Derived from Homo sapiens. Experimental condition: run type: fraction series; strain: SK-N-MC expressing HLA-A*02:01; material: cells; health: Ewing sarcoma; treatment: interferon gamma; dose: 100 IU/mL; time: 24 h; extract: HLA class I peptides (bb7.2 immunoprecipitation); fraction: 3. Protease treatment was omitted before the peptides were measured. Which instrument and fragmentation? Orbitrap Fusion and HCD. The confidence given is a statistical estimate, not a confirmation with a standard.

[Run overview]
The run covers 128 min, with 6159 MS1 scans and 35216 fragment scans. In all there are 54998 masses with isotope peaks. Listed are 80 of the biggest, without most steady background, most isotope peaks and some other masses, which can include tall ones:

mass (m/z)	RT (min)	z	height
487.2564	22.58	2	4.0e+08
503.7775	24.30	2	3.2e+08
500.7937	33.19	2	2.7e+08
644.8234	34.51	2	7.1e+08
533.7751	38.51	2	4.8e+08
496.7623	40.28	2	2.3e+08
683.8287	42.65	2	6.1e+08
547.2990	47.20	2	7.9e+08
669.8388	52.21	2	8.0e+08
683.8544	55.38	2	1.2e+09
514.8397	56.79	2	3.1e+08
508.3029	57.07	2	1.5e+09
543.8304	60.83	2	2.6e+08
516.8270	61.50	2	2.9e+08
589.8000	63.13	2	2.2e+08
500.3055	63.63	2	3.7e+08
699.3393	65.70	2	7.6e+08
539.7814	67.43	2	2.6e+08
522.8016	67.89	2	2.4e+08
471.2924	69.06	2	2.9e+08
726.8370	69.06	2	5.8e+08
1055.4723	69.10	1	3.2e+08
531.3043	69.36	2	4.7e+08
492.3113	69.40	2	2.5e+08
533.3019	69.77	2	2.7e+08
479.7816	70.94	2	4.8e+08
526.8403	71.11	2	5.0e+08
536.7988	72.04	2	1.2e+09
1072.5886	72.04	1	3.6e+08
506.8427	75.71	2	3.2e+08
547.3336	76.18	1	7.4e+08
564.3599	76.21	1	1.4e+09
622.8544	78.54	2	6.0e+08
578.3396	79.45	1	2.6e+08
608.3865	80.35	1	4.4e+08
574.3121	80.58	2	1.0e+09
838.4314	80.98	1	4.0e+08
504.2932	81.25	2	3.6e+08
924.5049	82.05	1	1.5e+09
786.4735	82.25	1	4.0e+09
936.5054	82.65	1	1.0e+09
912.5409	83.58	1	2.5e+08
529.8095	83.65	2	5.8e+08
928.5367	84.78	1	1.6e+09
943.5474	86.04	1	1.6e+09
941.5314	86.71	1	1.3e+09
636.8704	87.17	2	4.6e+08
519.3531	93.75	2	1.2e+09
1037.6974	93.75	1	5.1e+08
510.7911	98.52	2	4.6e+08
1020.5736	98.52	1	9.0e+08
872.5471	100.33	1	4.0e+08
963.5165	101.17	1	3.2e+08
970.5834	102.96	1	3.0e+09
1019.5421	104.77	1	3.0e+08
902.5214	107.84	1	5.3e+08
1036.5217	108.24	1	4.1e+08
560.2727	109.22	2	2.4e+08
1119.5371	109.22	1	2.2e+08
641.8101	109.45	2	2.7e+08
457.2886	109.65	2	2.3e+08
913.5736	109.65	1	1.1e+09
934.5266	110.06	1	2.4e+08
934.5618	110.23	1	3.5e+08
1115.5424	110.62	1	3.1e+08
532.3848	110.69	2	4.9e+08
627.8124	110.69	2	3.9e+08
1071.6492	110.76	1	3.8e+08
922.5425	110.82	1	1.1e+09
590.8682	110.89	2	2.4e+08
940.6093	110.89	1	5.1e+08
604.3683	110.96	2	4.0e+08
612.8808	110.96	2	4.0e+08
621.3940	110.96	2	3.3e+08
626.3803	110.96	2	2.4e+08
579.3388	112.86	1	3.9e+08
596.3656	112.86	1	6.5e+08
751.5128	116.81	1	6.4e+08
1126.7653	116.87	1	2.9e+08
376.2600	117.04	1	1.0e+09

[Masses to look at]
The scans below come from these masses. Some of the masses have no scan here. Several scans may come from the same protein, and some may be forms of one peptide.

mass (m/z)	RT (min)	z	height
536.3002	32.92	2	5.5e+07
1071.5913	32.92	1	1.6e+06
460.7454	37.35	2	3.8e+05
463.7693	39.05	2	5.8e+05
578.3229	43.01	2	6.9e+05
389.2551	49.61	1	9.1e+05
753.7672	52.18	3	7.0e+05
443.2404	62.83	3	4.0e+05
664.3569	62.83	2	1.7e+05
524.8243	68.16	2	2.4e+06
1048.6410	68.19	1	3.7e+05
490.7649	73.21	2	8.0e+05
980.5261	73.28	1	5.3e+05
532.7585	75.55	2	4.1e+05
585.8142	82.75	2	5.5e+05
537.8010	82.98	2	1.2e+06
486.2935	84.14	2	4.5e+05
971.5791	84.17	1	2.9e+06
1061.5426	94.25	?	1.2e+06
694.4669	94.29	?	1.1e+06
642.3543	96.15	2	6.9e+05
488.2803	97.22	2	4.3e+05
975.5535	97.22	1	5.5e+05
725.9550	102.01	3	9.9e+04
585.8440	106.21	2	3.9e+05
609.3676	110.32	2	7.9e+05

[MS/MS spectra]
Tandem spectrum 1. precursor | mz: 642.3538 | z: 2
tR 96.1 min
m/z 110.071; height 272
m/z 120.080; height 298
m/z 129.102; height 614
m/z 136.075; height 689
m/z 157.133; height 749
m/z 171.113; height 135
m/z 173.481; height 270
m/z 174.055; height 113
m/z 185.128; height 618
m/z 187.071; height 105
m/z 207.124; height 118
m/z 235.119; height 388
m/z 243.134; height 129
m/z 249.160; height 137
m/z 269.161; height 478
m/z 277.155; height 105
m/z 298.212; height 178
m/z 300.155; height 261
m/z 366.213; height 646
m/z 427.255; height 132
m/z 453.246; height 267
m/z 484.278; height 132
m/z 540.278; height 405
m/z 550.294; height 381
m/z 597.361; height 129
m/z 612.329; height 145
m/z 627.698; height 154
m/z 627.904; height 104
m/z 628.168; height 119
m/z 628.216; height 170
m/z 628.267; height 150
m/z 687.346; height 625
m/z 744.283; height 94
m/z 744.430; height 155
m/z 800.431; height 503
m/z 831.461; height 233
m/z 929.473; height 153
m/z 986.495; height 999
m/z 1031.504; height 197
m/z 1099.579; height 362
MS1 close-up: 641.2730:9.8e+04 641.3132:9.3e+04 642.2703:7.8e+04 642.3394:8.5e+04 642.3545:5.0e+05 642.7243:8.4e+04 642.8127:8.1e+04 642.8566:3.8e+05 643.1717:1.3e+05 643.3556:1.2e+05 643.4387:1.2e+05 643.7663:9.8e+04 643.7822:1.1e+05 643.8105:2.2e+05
Best match: ALLGELFSSPHL
Confidence in the match: 99%
From: HAUS augmin-like complex subunit 7 (HAUS7, Q99871)
Fragment matches: 110.07 -> Imm-H, 120.08 -> Imm-F, 157.13 -> a2, 171.11 -> internal LG, 185.13 -> b2, 187.07 -> internal GE, 207.12 -> internal PH-CO, 235.12 -> internal PH, 243.13 -> internal EL, 269.16 -> y2, 298.21 -> b3, 300.16 -> internal LGE, 366.21 -> y3, 453.25 -> y4, 484.28 -> b5, 540.28 -> y5, 550.29 -> y10 2+, 597.36 -> b6, 687.35 -> y6, 744.43 -> b7, 800.43 -> y7, 831.46 -> b8, 929.47 -> y8, 986.50 -> y9, 1099.58 -> y10

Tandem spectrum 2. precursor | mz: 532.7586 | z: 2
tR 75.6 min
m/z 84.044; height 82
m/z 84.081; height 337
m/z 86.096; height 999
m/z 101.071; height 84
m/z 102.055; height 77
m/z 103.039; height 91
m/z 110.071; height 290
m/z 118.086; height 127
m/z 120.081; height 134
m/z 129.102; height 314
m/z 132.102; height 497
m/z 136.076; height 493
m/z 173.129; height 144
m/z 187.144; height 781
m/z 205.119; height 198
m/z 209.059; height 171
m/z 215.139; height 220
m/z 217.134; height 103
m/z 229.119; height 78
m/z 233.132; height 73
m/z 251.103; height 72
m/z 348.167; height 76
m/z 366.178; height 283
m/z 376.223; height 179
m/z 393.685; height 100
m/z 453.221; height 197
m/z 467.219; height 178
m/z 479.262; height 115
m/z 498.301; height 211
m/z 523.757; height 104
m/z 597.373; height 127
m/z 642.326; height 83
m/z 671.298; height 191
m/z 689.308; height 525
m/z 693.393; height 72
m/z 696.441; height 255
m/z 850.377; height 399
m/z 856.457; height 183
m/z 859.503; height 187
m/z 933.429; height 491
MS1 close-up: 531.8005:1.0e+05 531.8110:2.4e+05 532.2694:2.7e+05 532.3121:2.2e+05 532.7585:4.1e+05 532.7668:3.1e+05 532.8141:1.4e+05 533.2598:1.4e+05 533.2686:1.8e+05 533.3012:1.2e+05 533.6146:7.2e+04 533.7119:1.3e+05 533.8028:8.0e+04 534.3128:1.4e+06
Best match: TILDHLYSC
Confidence in the match: 90%
From: Phosphatidylinositol-3,5-bisphosphate 3-phosphatase MTMR2 (MTMR2, Q13614) (or a close relative)
Fragment matches: 86.10 -> Imm-L/I, 110.07 -> Imm-H, 136.08 -> Imm-Y, 187.14 -> a2, 209.06 -> y2, 215.14 -> b2, 366.18 -> internal LDH, 479.26 -> internal ILDH, 523.76 -> precursor-H2O 2+, 693.39 -> b6, 850.38 -> y7, 856.46 -> b7

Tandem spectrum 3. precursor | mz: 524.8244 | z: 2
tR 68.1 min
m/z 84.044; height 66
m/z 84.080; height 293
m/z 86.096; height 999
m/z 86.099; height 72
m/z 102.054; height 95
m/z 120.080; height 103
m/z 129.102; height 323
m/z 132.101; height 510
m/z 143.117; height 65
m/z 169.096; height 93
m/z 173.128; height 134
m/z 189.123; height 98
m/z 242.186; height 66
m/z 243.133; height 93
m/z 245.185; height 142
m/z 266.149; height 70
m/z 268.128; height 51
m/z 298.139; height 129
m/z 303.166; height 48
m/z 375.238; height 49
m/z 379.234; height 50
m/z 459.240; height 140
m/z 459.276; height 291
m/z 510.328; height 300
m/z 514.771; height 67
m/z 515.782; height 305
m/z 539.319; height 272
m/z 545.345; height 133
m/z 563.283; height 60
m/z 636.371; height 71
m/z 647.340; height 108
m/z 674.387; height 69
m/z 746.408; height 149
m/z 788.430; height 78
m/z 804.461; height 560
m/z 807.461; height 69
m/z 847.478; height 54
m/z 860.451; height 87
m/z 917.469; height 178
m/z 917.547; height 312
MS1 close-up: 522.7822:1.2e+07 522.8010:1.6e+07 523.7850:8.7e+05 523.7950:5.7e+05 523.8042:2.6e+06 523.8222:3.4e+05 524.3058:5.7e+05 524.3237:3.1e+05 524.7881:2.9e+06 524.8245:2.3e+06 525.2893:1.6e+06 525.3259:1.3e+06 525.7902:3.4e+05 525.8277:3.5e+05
Best match: KLPAEPPALL
Confidence in the match: 99%
From: A-kinase anchor protein 1, mitochondrial (AKAP1, Q92667)
Fragment matches: 84.04 -> Imm-E-H2O, 84.08 -> Imm-K-NH3, 86.10 -> Imm-L/I, 102.05 -> Imm-E, 132.10 -> y1, 169.10 -> internal PA, 242.19 -> b2, 245.19 -> y2, 266.15 -> internal PPA, 298.14 -> internal PAE, 379.23 -> internal PPAL, 459.28 -> b9 2+, 510.33 -> y5, 539.32 -> b5, 563.28 -> internal PAEPPA, 636.37 -> b6, 804.46 -> b8, 807.46 -> y8, 917.55 -> b9
Another precursor seems to contribute: KLEEFVNGL (2+, m/z 524.79): 189.12 -> y2, 303.17 -> y3, 647.34 -> b5, 746.41 -> b6, 860.45 -> b7, 917.47 -> b8

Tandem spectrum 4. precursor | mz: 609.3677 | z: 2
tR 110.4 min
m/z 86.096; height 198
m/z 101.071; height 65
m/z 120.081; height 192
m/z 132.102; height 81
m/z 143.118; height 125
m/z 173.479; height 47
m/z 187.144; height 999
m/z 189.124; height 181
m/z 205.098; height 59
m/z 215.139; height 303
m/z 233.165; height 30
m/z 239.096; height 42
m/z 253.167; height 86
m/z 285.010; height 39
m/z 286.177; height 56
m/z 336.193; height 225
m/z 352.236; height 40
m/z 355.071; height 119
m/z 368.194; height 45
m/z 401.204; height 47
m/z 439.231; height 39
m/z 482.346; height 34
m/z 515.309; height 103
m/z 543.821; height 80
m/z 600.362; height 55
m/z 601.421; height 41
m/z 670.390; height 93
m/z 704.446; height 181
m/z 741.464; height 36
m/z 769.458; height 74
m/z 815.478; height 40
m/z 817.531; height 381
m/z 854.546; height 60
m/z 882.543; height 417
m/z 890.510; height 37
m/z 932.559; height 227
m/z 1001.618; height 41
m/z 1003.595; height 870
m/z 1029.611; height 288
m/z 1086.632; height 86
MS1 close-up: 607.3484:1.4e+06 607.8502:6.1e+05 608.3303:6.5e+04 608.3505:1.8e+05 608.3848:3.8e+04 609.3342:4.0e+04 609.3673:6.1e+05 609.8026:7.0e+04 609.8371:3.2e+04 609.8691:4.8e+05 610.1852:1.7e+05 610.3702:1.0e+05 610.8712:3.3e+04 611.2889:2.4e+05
Best match: TLADLRVLFGI
Confidence in the match: 99%
From: Transcription termination factor 2 (TTF2, Q9UNY4)
Fragment matches: 86.10 -> Imm-L/I, 120.08 -> Imm-F, 132.10 -> y1, 187.14 -> a2, 189.12 -> y2, 205.10 -> internal FG, 215.14 -> b2, 286.18 -> b3, 336.19 -> y3, 401.20 -> b4, 482.35 -> internal LRVL, 515.31 -> b9 2+, 543.82 -> b10 2+, 600.36 -> precursor-H2O 2+, 670.39 -> b6, 704.45 -> y6, 741.46 -> a7, 769.46 -> b7, 817.53 -> y7, 854.55 -> a8, 882.54 -> b8, 932.56 -> y8, 1001.62 -> a9, 1003.60 -> y9, 1029.61 -> b9, 1086.63 -> b10

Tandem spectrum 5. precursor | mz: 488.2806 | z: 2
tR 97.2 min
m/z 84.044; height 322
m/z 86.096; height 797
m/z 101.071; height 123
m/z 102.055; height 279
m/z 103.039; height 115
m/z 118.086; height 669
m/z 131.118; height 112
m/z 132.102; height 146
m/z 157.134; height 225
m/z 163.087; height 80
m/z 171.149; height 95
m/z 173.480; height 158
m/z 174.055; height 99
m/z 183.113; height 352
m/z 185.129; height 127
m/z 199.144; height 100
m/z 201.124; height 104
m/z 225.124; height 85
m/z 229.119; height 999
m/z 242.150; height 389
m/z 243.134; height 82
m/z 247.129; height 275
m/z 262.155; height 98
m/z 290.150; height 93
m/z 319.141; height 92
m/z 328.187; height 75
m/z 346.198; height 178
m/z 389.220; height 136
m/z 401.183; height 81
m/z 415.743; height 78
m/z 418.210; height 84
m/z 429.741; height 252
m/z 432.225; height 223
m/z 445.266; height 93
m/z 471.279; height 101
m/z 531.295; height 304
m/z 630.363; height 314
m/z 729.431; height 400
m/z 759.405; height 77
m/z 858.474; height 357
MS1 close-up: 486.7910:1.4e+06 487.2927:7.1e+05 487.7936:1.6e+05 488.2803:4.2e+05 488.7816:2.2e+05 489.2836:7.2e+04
Best match: QLIFGAVEV
Confidence in the match: 90%
Other contenders: KPYIQVDI (5%)
From: Solute carrier family 22 member 13 (SLC22A13, Q9Y226)
Fragment matches for the first candidate: 84.04 -> Imm-E-H2O, 86.10 -> Imm-L/I, 101.07 -> a1, 102.06 -> Imm-E, 118.09 -> y1, 225.12 -> b2-NH3, 229.12 -> y2-H2O, 242.15 -> b2, 247.13 -> y2, 328.19 -> y3-H2O, 346.20 -> y3, 389.22 -> internal IFGA, 630.36 -> b6, 729.43 -> b7, 858.47 -> b8

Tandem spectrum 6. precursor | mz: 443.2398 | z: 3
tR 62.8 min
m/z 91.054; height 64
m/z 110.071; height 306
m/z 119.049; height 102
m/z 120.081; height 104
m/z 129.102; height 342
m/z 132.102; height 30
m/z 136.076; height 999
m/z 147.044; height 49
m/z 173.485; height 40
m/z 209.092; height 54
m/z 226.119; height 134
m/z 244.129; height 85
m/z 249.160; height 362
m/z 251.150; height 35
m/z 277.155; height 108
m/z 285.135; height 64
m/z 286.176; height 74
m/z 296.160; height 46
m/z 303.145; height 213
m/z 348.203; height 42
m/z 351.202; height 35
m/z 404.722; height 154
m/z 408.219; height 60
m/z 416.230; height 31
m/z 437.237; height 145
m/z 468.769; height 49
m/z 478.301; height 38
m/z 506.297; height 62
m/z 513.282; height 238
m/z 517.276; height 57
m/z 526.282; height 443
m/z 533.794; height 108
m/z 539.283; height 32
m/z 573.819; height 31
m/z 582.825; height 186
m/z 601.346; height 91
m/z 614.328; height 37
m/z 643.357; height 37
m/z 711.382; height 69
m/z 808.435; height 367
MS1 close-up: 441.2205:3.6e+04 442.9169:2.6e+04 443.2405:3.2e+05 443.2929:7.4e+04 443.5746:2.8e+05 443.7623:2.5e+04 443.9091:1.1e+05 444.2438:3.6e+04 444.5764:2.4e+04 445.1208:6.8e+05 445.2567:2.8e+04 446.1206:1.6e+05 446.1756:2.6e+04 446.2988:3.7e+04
Best match: YLDKPPTPLHF
Confidence in the match: 99%
From: Bifunctional peptidase and (3S)-lysyl hydroxylase JMJD7 (JMJD7, P0C870)
Fragment matches: 110.07 -> Imm-H, 120.08 -> Imm-F, 136.08 -> Imm-Y, 244.13 -> internal DK, 249.16 -> a2, 251.15 -> internal LH, 277.16 -> b2, 285.14 -> y2-H2O, 296.16 -> internal PPT, 303.15 -> y2, 348.20 -> internal PLH, 404.72 -> y7 2+, 408.22 -> b7 2+, 416.23 -> y3, 437.24 -> precursor-H2O 3+, 468.77 -> y8 2+, 506.30 -> internal PPTPL, 513.28 -> y4, 517.28 -> y9-H2O 2+, 526.28 -> y9 2+, 573.82 -> y10-H2O 2+, 582.83 -> y10 2+, 614.33 -> y5, 643.36 -> internal PPTPLH, 711.38 -> y6, 808.44 -> y7

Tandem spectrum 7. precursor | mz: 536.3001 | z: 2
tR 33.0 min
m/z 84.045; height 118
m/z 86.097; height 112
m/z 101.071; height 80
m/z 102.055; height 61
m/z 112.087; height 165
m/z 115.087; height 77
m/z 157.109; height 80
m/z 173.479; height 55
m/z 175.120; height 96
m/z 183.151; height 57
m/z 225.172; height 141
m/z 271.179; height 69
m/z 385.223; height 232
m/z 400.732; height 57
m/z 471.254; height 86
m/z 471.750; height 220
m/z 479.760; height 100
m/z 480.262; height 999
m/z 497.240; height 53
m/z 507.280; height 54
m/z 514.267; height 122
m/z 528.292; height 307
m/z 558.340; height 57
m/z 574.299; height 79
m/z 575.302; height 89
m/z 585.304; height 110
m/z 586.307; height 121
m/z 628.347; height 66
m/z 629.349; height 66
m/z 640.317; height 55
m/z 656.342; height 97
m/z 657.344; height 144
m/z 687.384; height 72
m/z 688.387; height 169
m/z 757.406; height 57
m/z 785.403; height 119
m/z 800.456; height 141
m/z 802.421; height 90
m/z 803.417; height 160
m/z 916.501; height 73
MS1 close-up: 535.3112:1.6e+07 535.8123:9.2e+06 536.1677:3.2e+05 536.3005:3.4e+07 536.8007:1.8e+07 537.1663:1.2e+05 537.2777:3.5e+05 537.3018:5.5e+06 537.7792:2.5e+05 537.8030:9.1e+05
Best match: RLDEAAQRL
Confidence in the match: 99%
From: Pre-mRNA-splicing factor SYF1 (XAB2, Q9HCS7)
Fragment matches: 84.05 -> Imm-E-H2O, 86.10 -> Imm-L/I, 101.07 -> Imm-Q, 102.06 -> Imm-E, 112.09 -> Imm-R-NH3, 271.18 -> y2-NH3, 385.22 -> b3, 497.24 -> b4-NH3, 514.27 -> b4, 558.34 -> y5, 585.30 -> b5, 628.35 -> a6, 656.34 -> b6, 687.38 -> y6

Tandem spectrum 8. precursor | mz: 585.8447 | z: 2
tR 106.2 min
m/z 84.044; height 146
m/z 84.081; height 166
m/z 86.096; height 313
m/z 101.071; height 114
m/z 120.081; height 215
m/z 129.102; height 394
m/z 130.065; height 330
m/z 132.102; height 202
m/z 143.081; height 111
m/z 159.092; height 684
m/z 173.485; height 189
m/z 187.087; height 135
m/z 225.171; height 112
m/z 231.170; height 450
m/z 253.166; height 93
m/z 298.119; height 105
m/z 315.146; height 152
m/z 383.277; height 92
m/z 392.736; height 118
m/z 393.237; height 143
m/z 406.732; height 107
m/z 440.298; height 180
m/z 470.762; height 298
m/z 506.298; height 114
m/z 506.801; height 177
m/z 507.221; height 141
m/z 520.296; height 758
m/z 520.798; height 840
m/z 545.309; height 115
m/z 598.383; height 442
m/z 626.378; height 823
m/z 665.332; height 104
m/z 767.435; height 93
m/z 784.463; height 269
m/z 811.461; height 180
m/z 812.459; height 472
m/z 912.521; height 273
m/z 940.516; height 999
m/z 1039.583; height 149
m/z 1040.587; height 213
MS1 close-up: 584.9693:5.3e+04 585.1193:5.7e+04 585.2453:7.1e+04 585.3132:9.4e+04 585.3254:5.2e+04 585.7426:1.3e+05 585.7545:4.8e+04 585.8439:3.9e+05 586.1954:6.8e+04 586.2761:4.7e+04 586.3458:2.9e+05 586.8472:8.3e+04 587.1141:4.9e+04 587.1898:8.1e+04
Best match: RLLGWWQVL
Confidence in the match: 99%
From: Thioredoxin domain-containing protein 15 (TXNDC15, Q96J42)
Fragment matches: 84.04 -> Imm-Q-NH3, 86.10 -> Imm-L/I, 101.07 -> Imm-Q, 132.10 -> y1, 159.09 -> Imm-W, 231.17 -> y2, 253.17 -> b2-NH3, 315.15 -> internal WQ, 383.28 -> b3, 406.73 -> b6 2+, 440.30 -> b4, 470.76 -> b7 2+, 520.30 -> b8 2+, 520.80 -> b8 2+ isotope, 545.31 -> y4, 598.38 -> a5, 626.38 -> b5, 784.46 -> a6, 812.46 -> b6, 912.52 -> a7, 940.52 -> b7, 1039.58 -> b8

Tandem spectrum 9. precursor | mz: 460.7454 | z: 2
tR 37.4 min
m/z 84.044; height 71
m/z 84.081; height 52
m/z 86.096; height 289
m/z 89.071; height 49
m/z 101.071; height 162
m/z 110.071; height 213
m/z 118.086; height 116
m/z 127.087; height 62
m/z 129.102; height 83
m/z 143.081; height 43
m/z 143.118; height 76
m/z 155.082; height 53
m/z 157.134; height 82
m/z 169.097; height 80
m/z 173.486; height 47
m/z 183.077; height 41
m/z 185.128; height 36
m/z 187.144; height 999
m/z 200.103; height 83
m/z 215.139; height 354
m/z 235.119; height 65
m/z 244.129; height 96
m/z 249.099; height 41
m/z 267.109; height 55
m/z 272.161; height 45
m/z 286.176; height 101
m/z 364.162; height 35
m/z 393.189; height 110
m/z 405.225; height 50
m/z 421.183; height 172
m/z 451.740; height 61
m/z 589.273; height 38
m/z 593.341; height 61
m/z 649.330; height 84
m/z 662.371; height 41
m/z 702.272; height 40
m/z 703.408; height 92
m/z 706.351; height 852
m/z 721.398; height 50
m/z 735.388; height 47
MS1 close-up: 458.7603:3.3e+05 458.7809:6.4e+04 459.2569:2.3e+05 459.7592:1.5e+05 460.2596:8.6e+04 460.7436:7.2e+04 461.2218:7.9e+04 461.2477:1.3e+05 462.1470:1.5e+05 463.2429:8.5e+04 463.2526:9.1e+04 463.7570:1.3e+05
Best match: TLGPEHPAV
Confidence in the match: 95%
From: Kinesin light chain 3 (KLC3, Q6P597)
Fragment matches: 84.04 -> Imm-E-H2O, 86.10 -> Imm-L/I, 110.07 -> Imm-H, 118.09 -> y1, 127.09 -> internal GP-CO, 155.08 -> internal GP, 169.10 -> internal PA, 187.14 -> a2, 215.14 -> b2, 235.12 -> internal HP, 249.10 -> internal EH-H2O, 267.11 -> internal EH, 272.16 -> b3, 286.18 -> y3, 364.16 -> internal PEH, 405.23 -> y4-H2O, 421.18 -> internal GPEH, 451.74 -> precursor-H2O 2+, 649.33 -> y6, 706.35 -> y7

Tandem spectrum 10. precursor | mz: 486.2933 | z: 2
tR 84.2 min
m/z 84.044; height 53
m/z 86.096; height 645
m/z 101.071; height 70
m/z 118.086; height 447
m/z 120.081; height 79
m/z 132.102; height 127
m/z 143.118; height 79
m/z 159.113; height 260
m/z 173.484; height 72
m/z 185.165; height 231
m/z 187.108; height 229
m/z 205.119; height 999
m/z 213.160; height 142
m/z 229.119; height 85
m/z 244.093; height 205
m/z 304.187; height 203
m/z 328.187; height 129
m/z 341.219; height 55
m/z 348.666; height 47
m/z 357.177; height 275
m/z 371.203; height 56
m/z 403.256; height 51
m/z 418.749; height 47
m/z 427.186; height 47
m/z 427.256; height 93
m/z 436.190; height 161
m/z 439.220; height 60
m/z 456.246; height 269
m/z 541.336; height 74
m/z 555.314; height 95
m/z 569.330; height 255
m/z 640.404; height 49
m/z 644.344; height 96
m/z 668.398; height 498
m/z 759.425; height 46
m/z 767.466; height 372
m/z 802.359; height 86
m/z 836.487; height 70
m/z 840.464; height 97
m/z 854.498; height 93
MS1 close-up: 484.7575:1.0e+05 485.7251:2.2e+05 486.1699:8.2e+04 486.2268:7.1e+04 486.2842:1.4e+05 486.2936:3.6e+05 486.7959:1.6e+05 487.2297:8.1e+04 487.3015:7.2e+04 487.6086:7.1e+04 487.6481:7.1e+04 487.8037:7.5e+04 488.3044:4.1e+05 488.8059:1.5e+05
Best match: VIQDLVVSV
Confidence in the match: 99%
From: GPI ethanolamine phosphate transferase 1 (PIGN, O95427)
Fragment matches: 84.04 -> Imm-Q-NH3, 86.10 -> Imm-L/I, 101.07 -> Imm-Q, 118.09 -> y1, 185.17 -> a2, 187.11 -> y2-H2O, 205.12 -> y2, 213.16 -> b2, 229.12 -> internal DL, 244.09 -> internal QD, 304.19 -> y3, 328.19 -> internal DLV, 341.22 -> b3, 357.18 -> internal IQD, 403.26 -> y4, 427.26 -> internal DLVV, 439.22 -> b4-NH3, 456.25 -> b4, 541.34 -> a5, 569.33 -> b5, 640.40 -> a6, 668.40 -> b6, 759.43 -> y7, 767.47 -> b7, 836.49 -> b8-H2O, 854.50 -> b8

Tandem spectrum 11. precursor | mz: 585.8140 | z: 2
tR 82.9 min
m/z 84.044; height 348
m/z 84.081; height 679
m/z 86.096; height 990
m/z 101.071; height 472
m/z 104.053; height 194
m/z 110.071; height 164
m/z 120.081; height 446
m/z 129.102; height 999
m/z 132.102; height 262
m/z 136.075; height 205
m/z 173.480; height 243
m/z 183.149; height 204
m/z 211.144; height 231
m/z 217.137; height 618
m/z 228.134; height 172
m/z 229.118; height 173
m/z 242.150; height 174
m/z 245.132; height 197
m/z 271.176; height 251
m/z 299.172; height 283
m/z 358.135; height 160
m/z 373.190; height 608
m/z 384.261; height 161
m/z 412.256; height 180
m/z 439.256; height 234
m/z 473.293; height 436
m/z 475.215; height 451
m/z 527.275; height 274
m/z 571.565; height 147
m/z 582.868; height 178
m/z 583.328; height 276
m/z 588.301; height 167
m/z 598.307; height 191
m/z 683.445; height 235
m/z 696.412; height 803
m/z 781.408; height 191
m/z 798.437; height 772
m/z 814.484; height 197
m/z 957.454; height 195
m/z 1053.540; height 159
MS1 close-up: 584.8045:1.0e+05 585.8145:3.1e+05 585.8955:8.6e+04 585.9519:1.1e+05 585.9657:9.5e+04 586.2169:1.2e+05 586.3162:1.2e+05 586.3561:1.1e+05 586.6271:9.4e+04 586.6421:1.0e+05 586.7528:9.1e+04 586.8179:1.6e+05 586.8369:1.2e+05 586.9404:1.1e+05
Best match: MLQPLLDNQV
Confidence in the match: 99%
From: Proteasome subunit beta type-1 (PSMB1, P20618)
Fragment matches: 84.04 -> Imm-Q-NH3, 86.10 -> Imm-L/I, 101.07 -> Imm-Q, 104.05 -> Imm-M, 183.15 -> internal PL-CO, 211.14 -> internal PL, 217.14 -> a2, 228.13 -> y2-H2O, 229.12 -> y2-NH3, 242.15 -> internal LQ, 245.13 -> b2, 358.14 -> internal DNQ, 373.19 -> b3, 439.26 -> internal PLLD, 475.22 -> y4, 583.33 -> b5, 588.30 -> y5, 696.41 -> b6, 781.41 -> y7-NH3, 798.44 -> y7, 1053.54 -> b9

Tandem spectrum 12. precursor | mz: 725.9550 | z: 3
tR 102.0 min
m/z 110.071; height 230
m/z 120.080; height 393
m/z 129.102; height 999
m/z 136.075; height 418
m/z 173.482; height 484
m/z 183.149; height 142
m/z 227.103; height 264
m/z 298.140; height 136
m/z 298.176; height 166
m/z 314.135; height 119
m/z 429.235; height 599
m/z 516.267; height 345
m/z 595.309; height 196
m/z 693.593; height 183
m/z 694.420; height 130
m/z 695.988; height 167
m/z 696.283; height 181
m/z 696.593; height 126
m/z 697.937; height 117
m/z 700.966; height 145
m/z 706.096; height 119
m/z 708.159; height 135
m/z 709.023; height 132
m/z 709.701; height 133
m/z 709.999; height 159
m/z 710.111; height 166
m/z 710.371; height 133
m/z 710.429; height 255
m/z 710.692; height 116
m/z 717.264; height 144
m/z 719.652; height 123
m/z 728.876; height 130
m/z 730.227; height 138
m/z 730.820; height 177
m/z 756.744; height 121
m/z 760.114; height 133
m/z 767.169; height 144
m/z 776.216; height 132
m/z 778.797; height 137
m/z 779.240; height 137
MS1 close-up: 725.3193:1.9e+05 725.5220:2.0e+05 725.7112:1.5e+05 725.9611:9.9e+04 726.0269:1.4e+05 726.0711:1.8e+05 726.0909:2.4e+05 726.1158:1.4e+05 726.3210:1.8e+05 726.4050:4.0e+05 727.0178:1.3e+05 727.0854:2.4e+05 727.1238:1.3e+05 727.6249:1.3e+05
Best match: no reliable match

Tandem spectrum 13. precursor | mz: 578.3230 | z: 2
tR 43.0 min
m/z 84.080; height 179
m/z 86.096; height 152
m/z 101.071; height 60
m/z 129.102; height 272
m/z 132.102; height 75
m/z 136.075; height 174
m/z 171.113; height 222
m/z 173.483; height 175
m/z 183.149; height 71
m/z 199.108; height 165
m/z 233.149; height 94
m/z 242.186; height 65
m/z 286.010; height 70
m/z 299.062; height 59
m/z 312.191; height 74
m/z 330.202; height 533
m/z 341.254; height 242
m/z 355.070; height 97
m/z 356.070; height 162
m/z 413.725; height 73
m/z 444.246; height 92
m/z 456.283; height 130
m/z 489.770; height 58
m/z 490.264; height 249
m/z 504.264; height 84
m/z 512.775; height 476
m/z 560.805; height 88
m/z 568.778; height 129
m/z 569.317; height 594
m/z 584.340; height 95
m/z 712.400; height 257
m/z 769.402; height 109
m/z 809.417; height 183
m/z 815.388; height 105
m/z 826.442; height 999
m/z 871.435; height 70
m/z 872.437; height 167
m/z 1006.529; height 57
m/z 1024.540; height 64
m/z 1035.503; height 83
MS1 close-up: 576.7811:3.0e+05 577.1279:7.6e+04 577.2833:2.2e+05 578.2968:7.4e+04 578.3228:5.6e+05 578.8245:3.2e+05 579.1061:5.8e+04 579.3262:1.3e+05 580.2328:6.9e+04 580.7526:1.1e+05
Best match: KLVDQQNPTL
Confidence in the match: 99%
From: Zinc finger protein 449 (ZNF449, Q6P9G9)
Fragment matches: 84.08 -> Imm-K-NH3, 86.10 -> Imm-L/I, 101.07 -> Imm-Q, 132.10 -> y1, 171.11 -> internal PT-CO, 199.11 -> internal PT, 233.15 -> y2, 242.19 -> b2, 312.19 -> y3-H2O, 330.20 -> y3, 341.25 -> b3, 413.73 -> b7 2+, 444.25 -> y4, 456.28 -> b4, 504.26 -> b9-NH3 2+, 512.78 -> b9 2+, 569.32 -> precursor-H2O 2+, 584.34 -> b5, 712.40 -> b6, 809.42 -> b7-NH3, 815.39 -> y7, 826.44 -> b7, 1006.53 -> b9-H2O, 1024.54 -> b9

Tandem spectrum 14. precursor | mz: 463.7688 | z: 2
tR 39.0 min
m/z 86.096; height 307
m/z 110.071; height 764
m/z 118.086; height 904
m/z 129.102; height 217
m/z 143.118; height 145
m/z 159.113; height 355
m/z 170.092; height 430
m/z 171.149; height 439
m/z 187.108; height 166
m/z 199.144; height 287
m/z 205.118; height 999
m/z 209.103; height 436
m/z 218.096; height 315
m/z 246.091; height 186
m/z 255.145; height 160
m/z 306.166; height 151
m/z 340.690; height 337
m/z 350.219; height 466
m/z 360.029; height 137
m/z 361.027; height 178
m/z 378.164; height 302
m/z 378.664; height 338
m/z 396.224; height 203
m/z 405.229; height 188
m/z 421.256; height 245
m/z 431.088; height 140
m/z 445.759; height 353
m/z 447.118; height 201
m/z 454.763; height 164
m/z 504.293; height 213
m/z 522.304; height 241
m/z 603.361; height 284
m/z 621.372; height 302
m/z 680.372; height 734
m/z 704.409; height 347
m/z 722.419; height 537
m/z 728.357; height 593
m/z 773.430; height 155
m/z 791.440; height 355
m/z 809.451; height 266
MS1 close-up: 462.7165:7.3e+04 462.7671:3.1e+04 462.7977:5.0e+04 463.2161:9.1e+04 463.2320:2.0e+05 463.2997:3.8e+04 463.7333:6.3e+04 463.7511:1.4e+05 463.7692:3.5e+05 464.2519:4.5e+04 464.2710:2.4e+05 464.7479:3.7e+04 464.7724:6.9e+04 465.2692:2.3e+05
Best match: VIHATVTSV
Confidence in the match: 99%
From: Prenylcysteine oxidase 1-like (PCYOX1L, Q8NBM8)
Fragment matches: 86.10 -> Imm-L/I, 110.07 -> Imm-H, 118.09 -> y1, 187.11 -> y2-H2O, 205.12 -> y2, 209.10 -> internal HA, 306.17 -> y3, 350.22 -> b3, 396.22 -> b8-H2O 2+, 421.26 -> b4, 454.76 -> precursor-H2O 2+, 504.29 -> b5-H2O, 522.30 -> b5, 603.36 -> b6-H2O, 621.37 -> b6, 704.41 -> b7-H2O, 722.42 -> b7, 791.44 -> b8-H2O, 809.45 -> b8

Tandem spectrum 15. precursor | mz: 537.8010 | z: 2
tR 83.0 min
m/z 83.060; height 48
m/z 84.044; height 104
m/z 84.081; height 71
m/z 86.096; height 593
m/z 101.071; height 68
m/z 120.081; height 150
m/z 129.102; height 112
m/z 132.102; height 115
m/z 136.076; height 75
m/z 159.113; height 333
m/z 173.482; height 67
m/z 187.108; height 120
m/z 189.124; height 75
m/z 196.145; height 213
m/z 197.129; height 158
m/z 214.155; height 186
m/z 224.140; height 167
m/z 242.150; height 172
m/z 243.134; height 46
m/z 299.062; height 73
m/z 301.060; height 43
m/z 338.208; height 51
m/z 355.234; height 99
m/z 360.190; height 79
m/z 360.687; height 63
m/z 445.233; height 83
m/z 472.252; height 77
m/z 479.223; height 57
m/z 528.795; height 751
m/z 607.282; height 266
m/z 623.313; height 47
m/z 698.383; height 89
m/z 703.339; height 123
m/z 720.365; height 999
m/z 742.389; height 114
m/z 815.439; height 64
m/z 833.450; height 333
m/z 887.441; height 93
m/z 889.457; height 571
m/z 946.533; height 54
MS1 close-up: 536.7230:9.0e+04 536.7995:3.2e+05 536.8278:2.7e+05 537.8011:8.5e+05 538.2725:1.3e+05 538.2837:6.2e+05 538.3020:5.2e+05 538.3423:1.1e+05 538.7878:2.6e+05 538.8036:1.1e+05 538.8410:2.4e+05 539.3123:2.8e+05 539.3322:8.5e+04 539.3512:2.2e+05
Best match: unassigned

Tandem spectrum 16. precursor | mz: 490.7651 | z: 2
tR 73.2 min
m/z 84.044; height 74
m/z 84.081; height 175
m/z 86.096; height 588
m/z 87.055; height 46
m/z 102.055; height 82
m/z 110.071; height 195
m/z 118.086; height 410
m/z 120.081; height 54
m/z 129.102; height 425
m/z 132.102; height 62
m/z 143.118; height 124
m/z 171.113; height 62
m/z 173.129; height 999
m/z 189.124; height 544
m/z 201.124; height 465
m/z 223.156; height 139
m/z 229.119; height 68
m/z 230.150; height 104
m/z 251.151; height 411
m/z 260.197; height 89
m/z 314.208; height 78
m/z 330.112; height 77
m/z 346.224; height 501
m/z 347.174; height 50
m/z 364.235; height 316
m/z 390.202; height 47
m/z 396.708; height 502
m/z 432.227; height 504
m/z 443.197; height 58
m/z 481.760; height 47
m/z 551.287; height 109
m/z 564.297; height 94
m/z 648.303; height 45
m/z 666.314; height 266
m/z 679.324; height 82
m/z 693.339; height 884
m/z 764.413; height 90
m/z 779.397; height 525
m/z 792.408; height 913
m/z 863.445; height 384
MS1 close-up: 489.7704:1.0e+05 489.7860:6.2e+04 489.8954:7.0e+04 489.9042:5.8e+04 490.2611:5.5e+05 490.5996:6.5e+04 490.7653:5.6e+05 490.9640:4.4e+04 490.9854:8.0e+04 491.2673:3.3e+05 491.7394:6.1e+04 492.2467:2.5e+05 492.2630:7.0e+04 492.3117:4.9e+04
Best match: HLLPCEVAV
Confidence in the match: 99%
From: Ribonuclease H2 subunit C (RNASEH2C, Q8TDP1)
Fragment matches: 84.04 -> Imm-E-H2O, 86.10 -> Imm-L/I, 102.06 -> Imm-E, 110.07 -> Imm-H, 118.09 -> y1, 171.11 -> y2-H2O, 189.12 -> y2, 223.16 -> a2, 229.12 -> internal EV, 251.15 -> b2, 330.11 -> internal PCE, 346.22 -> b3-H2O, 347.17 -> b6 2+, 364.24 -> b3, 396.71 -> b7 2+, 432.23 -> b8 2+, 443.20 -> internal LPCE, 481.76 -> precursor-H2O 2+, 564.30 -> b5, 693.34 -> b6, 764.41 -> a7, 792.41 -> b7, 863.45 -> b8
Another precursor seems to contribute: SLLDSCTKL (2+, m/z 490.26): 132.10 -> y1, 201.12 -> b2, 260.20 -> y2, 314.21 -> b3, 551.29 -> y5, 666.31 -> y6, 779.40 -> y7

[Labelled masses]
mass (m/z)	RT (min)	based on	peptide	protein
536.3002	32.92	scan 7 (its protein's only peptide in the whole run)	RLDEAAQRL	XAB2 (rests on one peptide)
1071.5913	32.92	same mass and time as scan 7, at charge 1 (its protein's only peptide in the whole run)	RLDEAAQRL	XAB2 (rests on one peptide)
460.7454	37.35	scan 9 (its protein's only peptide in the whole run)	TLGPEHPAV	KLC3 (rests on one peptide)
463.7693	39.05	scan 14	VIHATVTSV	PCYOX1L
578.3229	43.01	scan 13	KLVDQQNPTL	ZNF449
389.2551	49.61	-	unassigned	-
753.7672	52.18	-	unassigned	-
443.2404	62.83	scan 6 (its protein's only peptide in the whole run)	YLDKPPTPLHF	JMJD7 (rests on one peptide)
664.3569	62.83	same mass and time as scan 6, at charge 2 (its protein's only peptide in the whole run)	YLDKPPTPLHF	JMJD7 (rests on one peptide)
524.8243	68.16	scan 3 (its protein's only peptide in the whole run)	KLPAEPPALL	AKAP1 (rests on one peptide)
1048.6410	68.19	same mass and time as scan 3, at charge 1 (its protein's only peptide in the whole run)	KLPAEPPALL	AKAP1 (rests on one peptide)
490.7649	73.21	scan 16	HLLPCEVAV	RNASEH2C
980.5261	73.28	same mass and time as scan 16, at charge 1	HLLPCEVAV	RNASEH2C
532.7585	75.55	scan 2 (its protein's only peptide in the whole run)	TILDHLYSC	MTMR2 (or a close relative) (rests on one peptide)
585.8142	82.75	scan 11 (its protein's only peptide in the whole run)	MLQPLLDNQV	PSMB1 (rests on one peptide)
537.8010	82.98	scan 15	unassigned	-
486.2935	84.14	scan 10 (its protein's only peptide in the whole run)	VIQDLVVSV	PIGN (rests on one peptide)
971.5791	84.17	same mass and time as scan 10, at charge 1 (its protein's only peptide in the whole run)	VIQDLVVSV	PIGN (rests on one peptide)
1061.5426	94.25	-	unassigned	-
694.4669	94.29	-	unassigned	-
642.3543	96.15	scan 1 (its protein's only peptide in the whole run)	ALLGELFSSPHL	HAUS7 (rests on one peptide)
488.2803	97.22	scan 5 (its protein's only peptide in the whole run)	QLIFGAVEV	SLC22A13 (rests on one peptide)
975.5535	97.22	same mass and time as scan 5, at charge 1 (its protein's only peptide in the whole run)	QLIFGAVEV	SLC22A13 (rests on one peptide)
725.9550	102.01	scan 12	unassigned	-
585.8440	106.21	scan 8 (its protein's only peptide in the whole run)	RLLGWWQVL	TXNDC15 (rests on one peptide)
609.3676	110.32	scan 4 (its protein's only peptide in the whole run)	TLADLRVLFGI	TTF2 (rests on one peptide)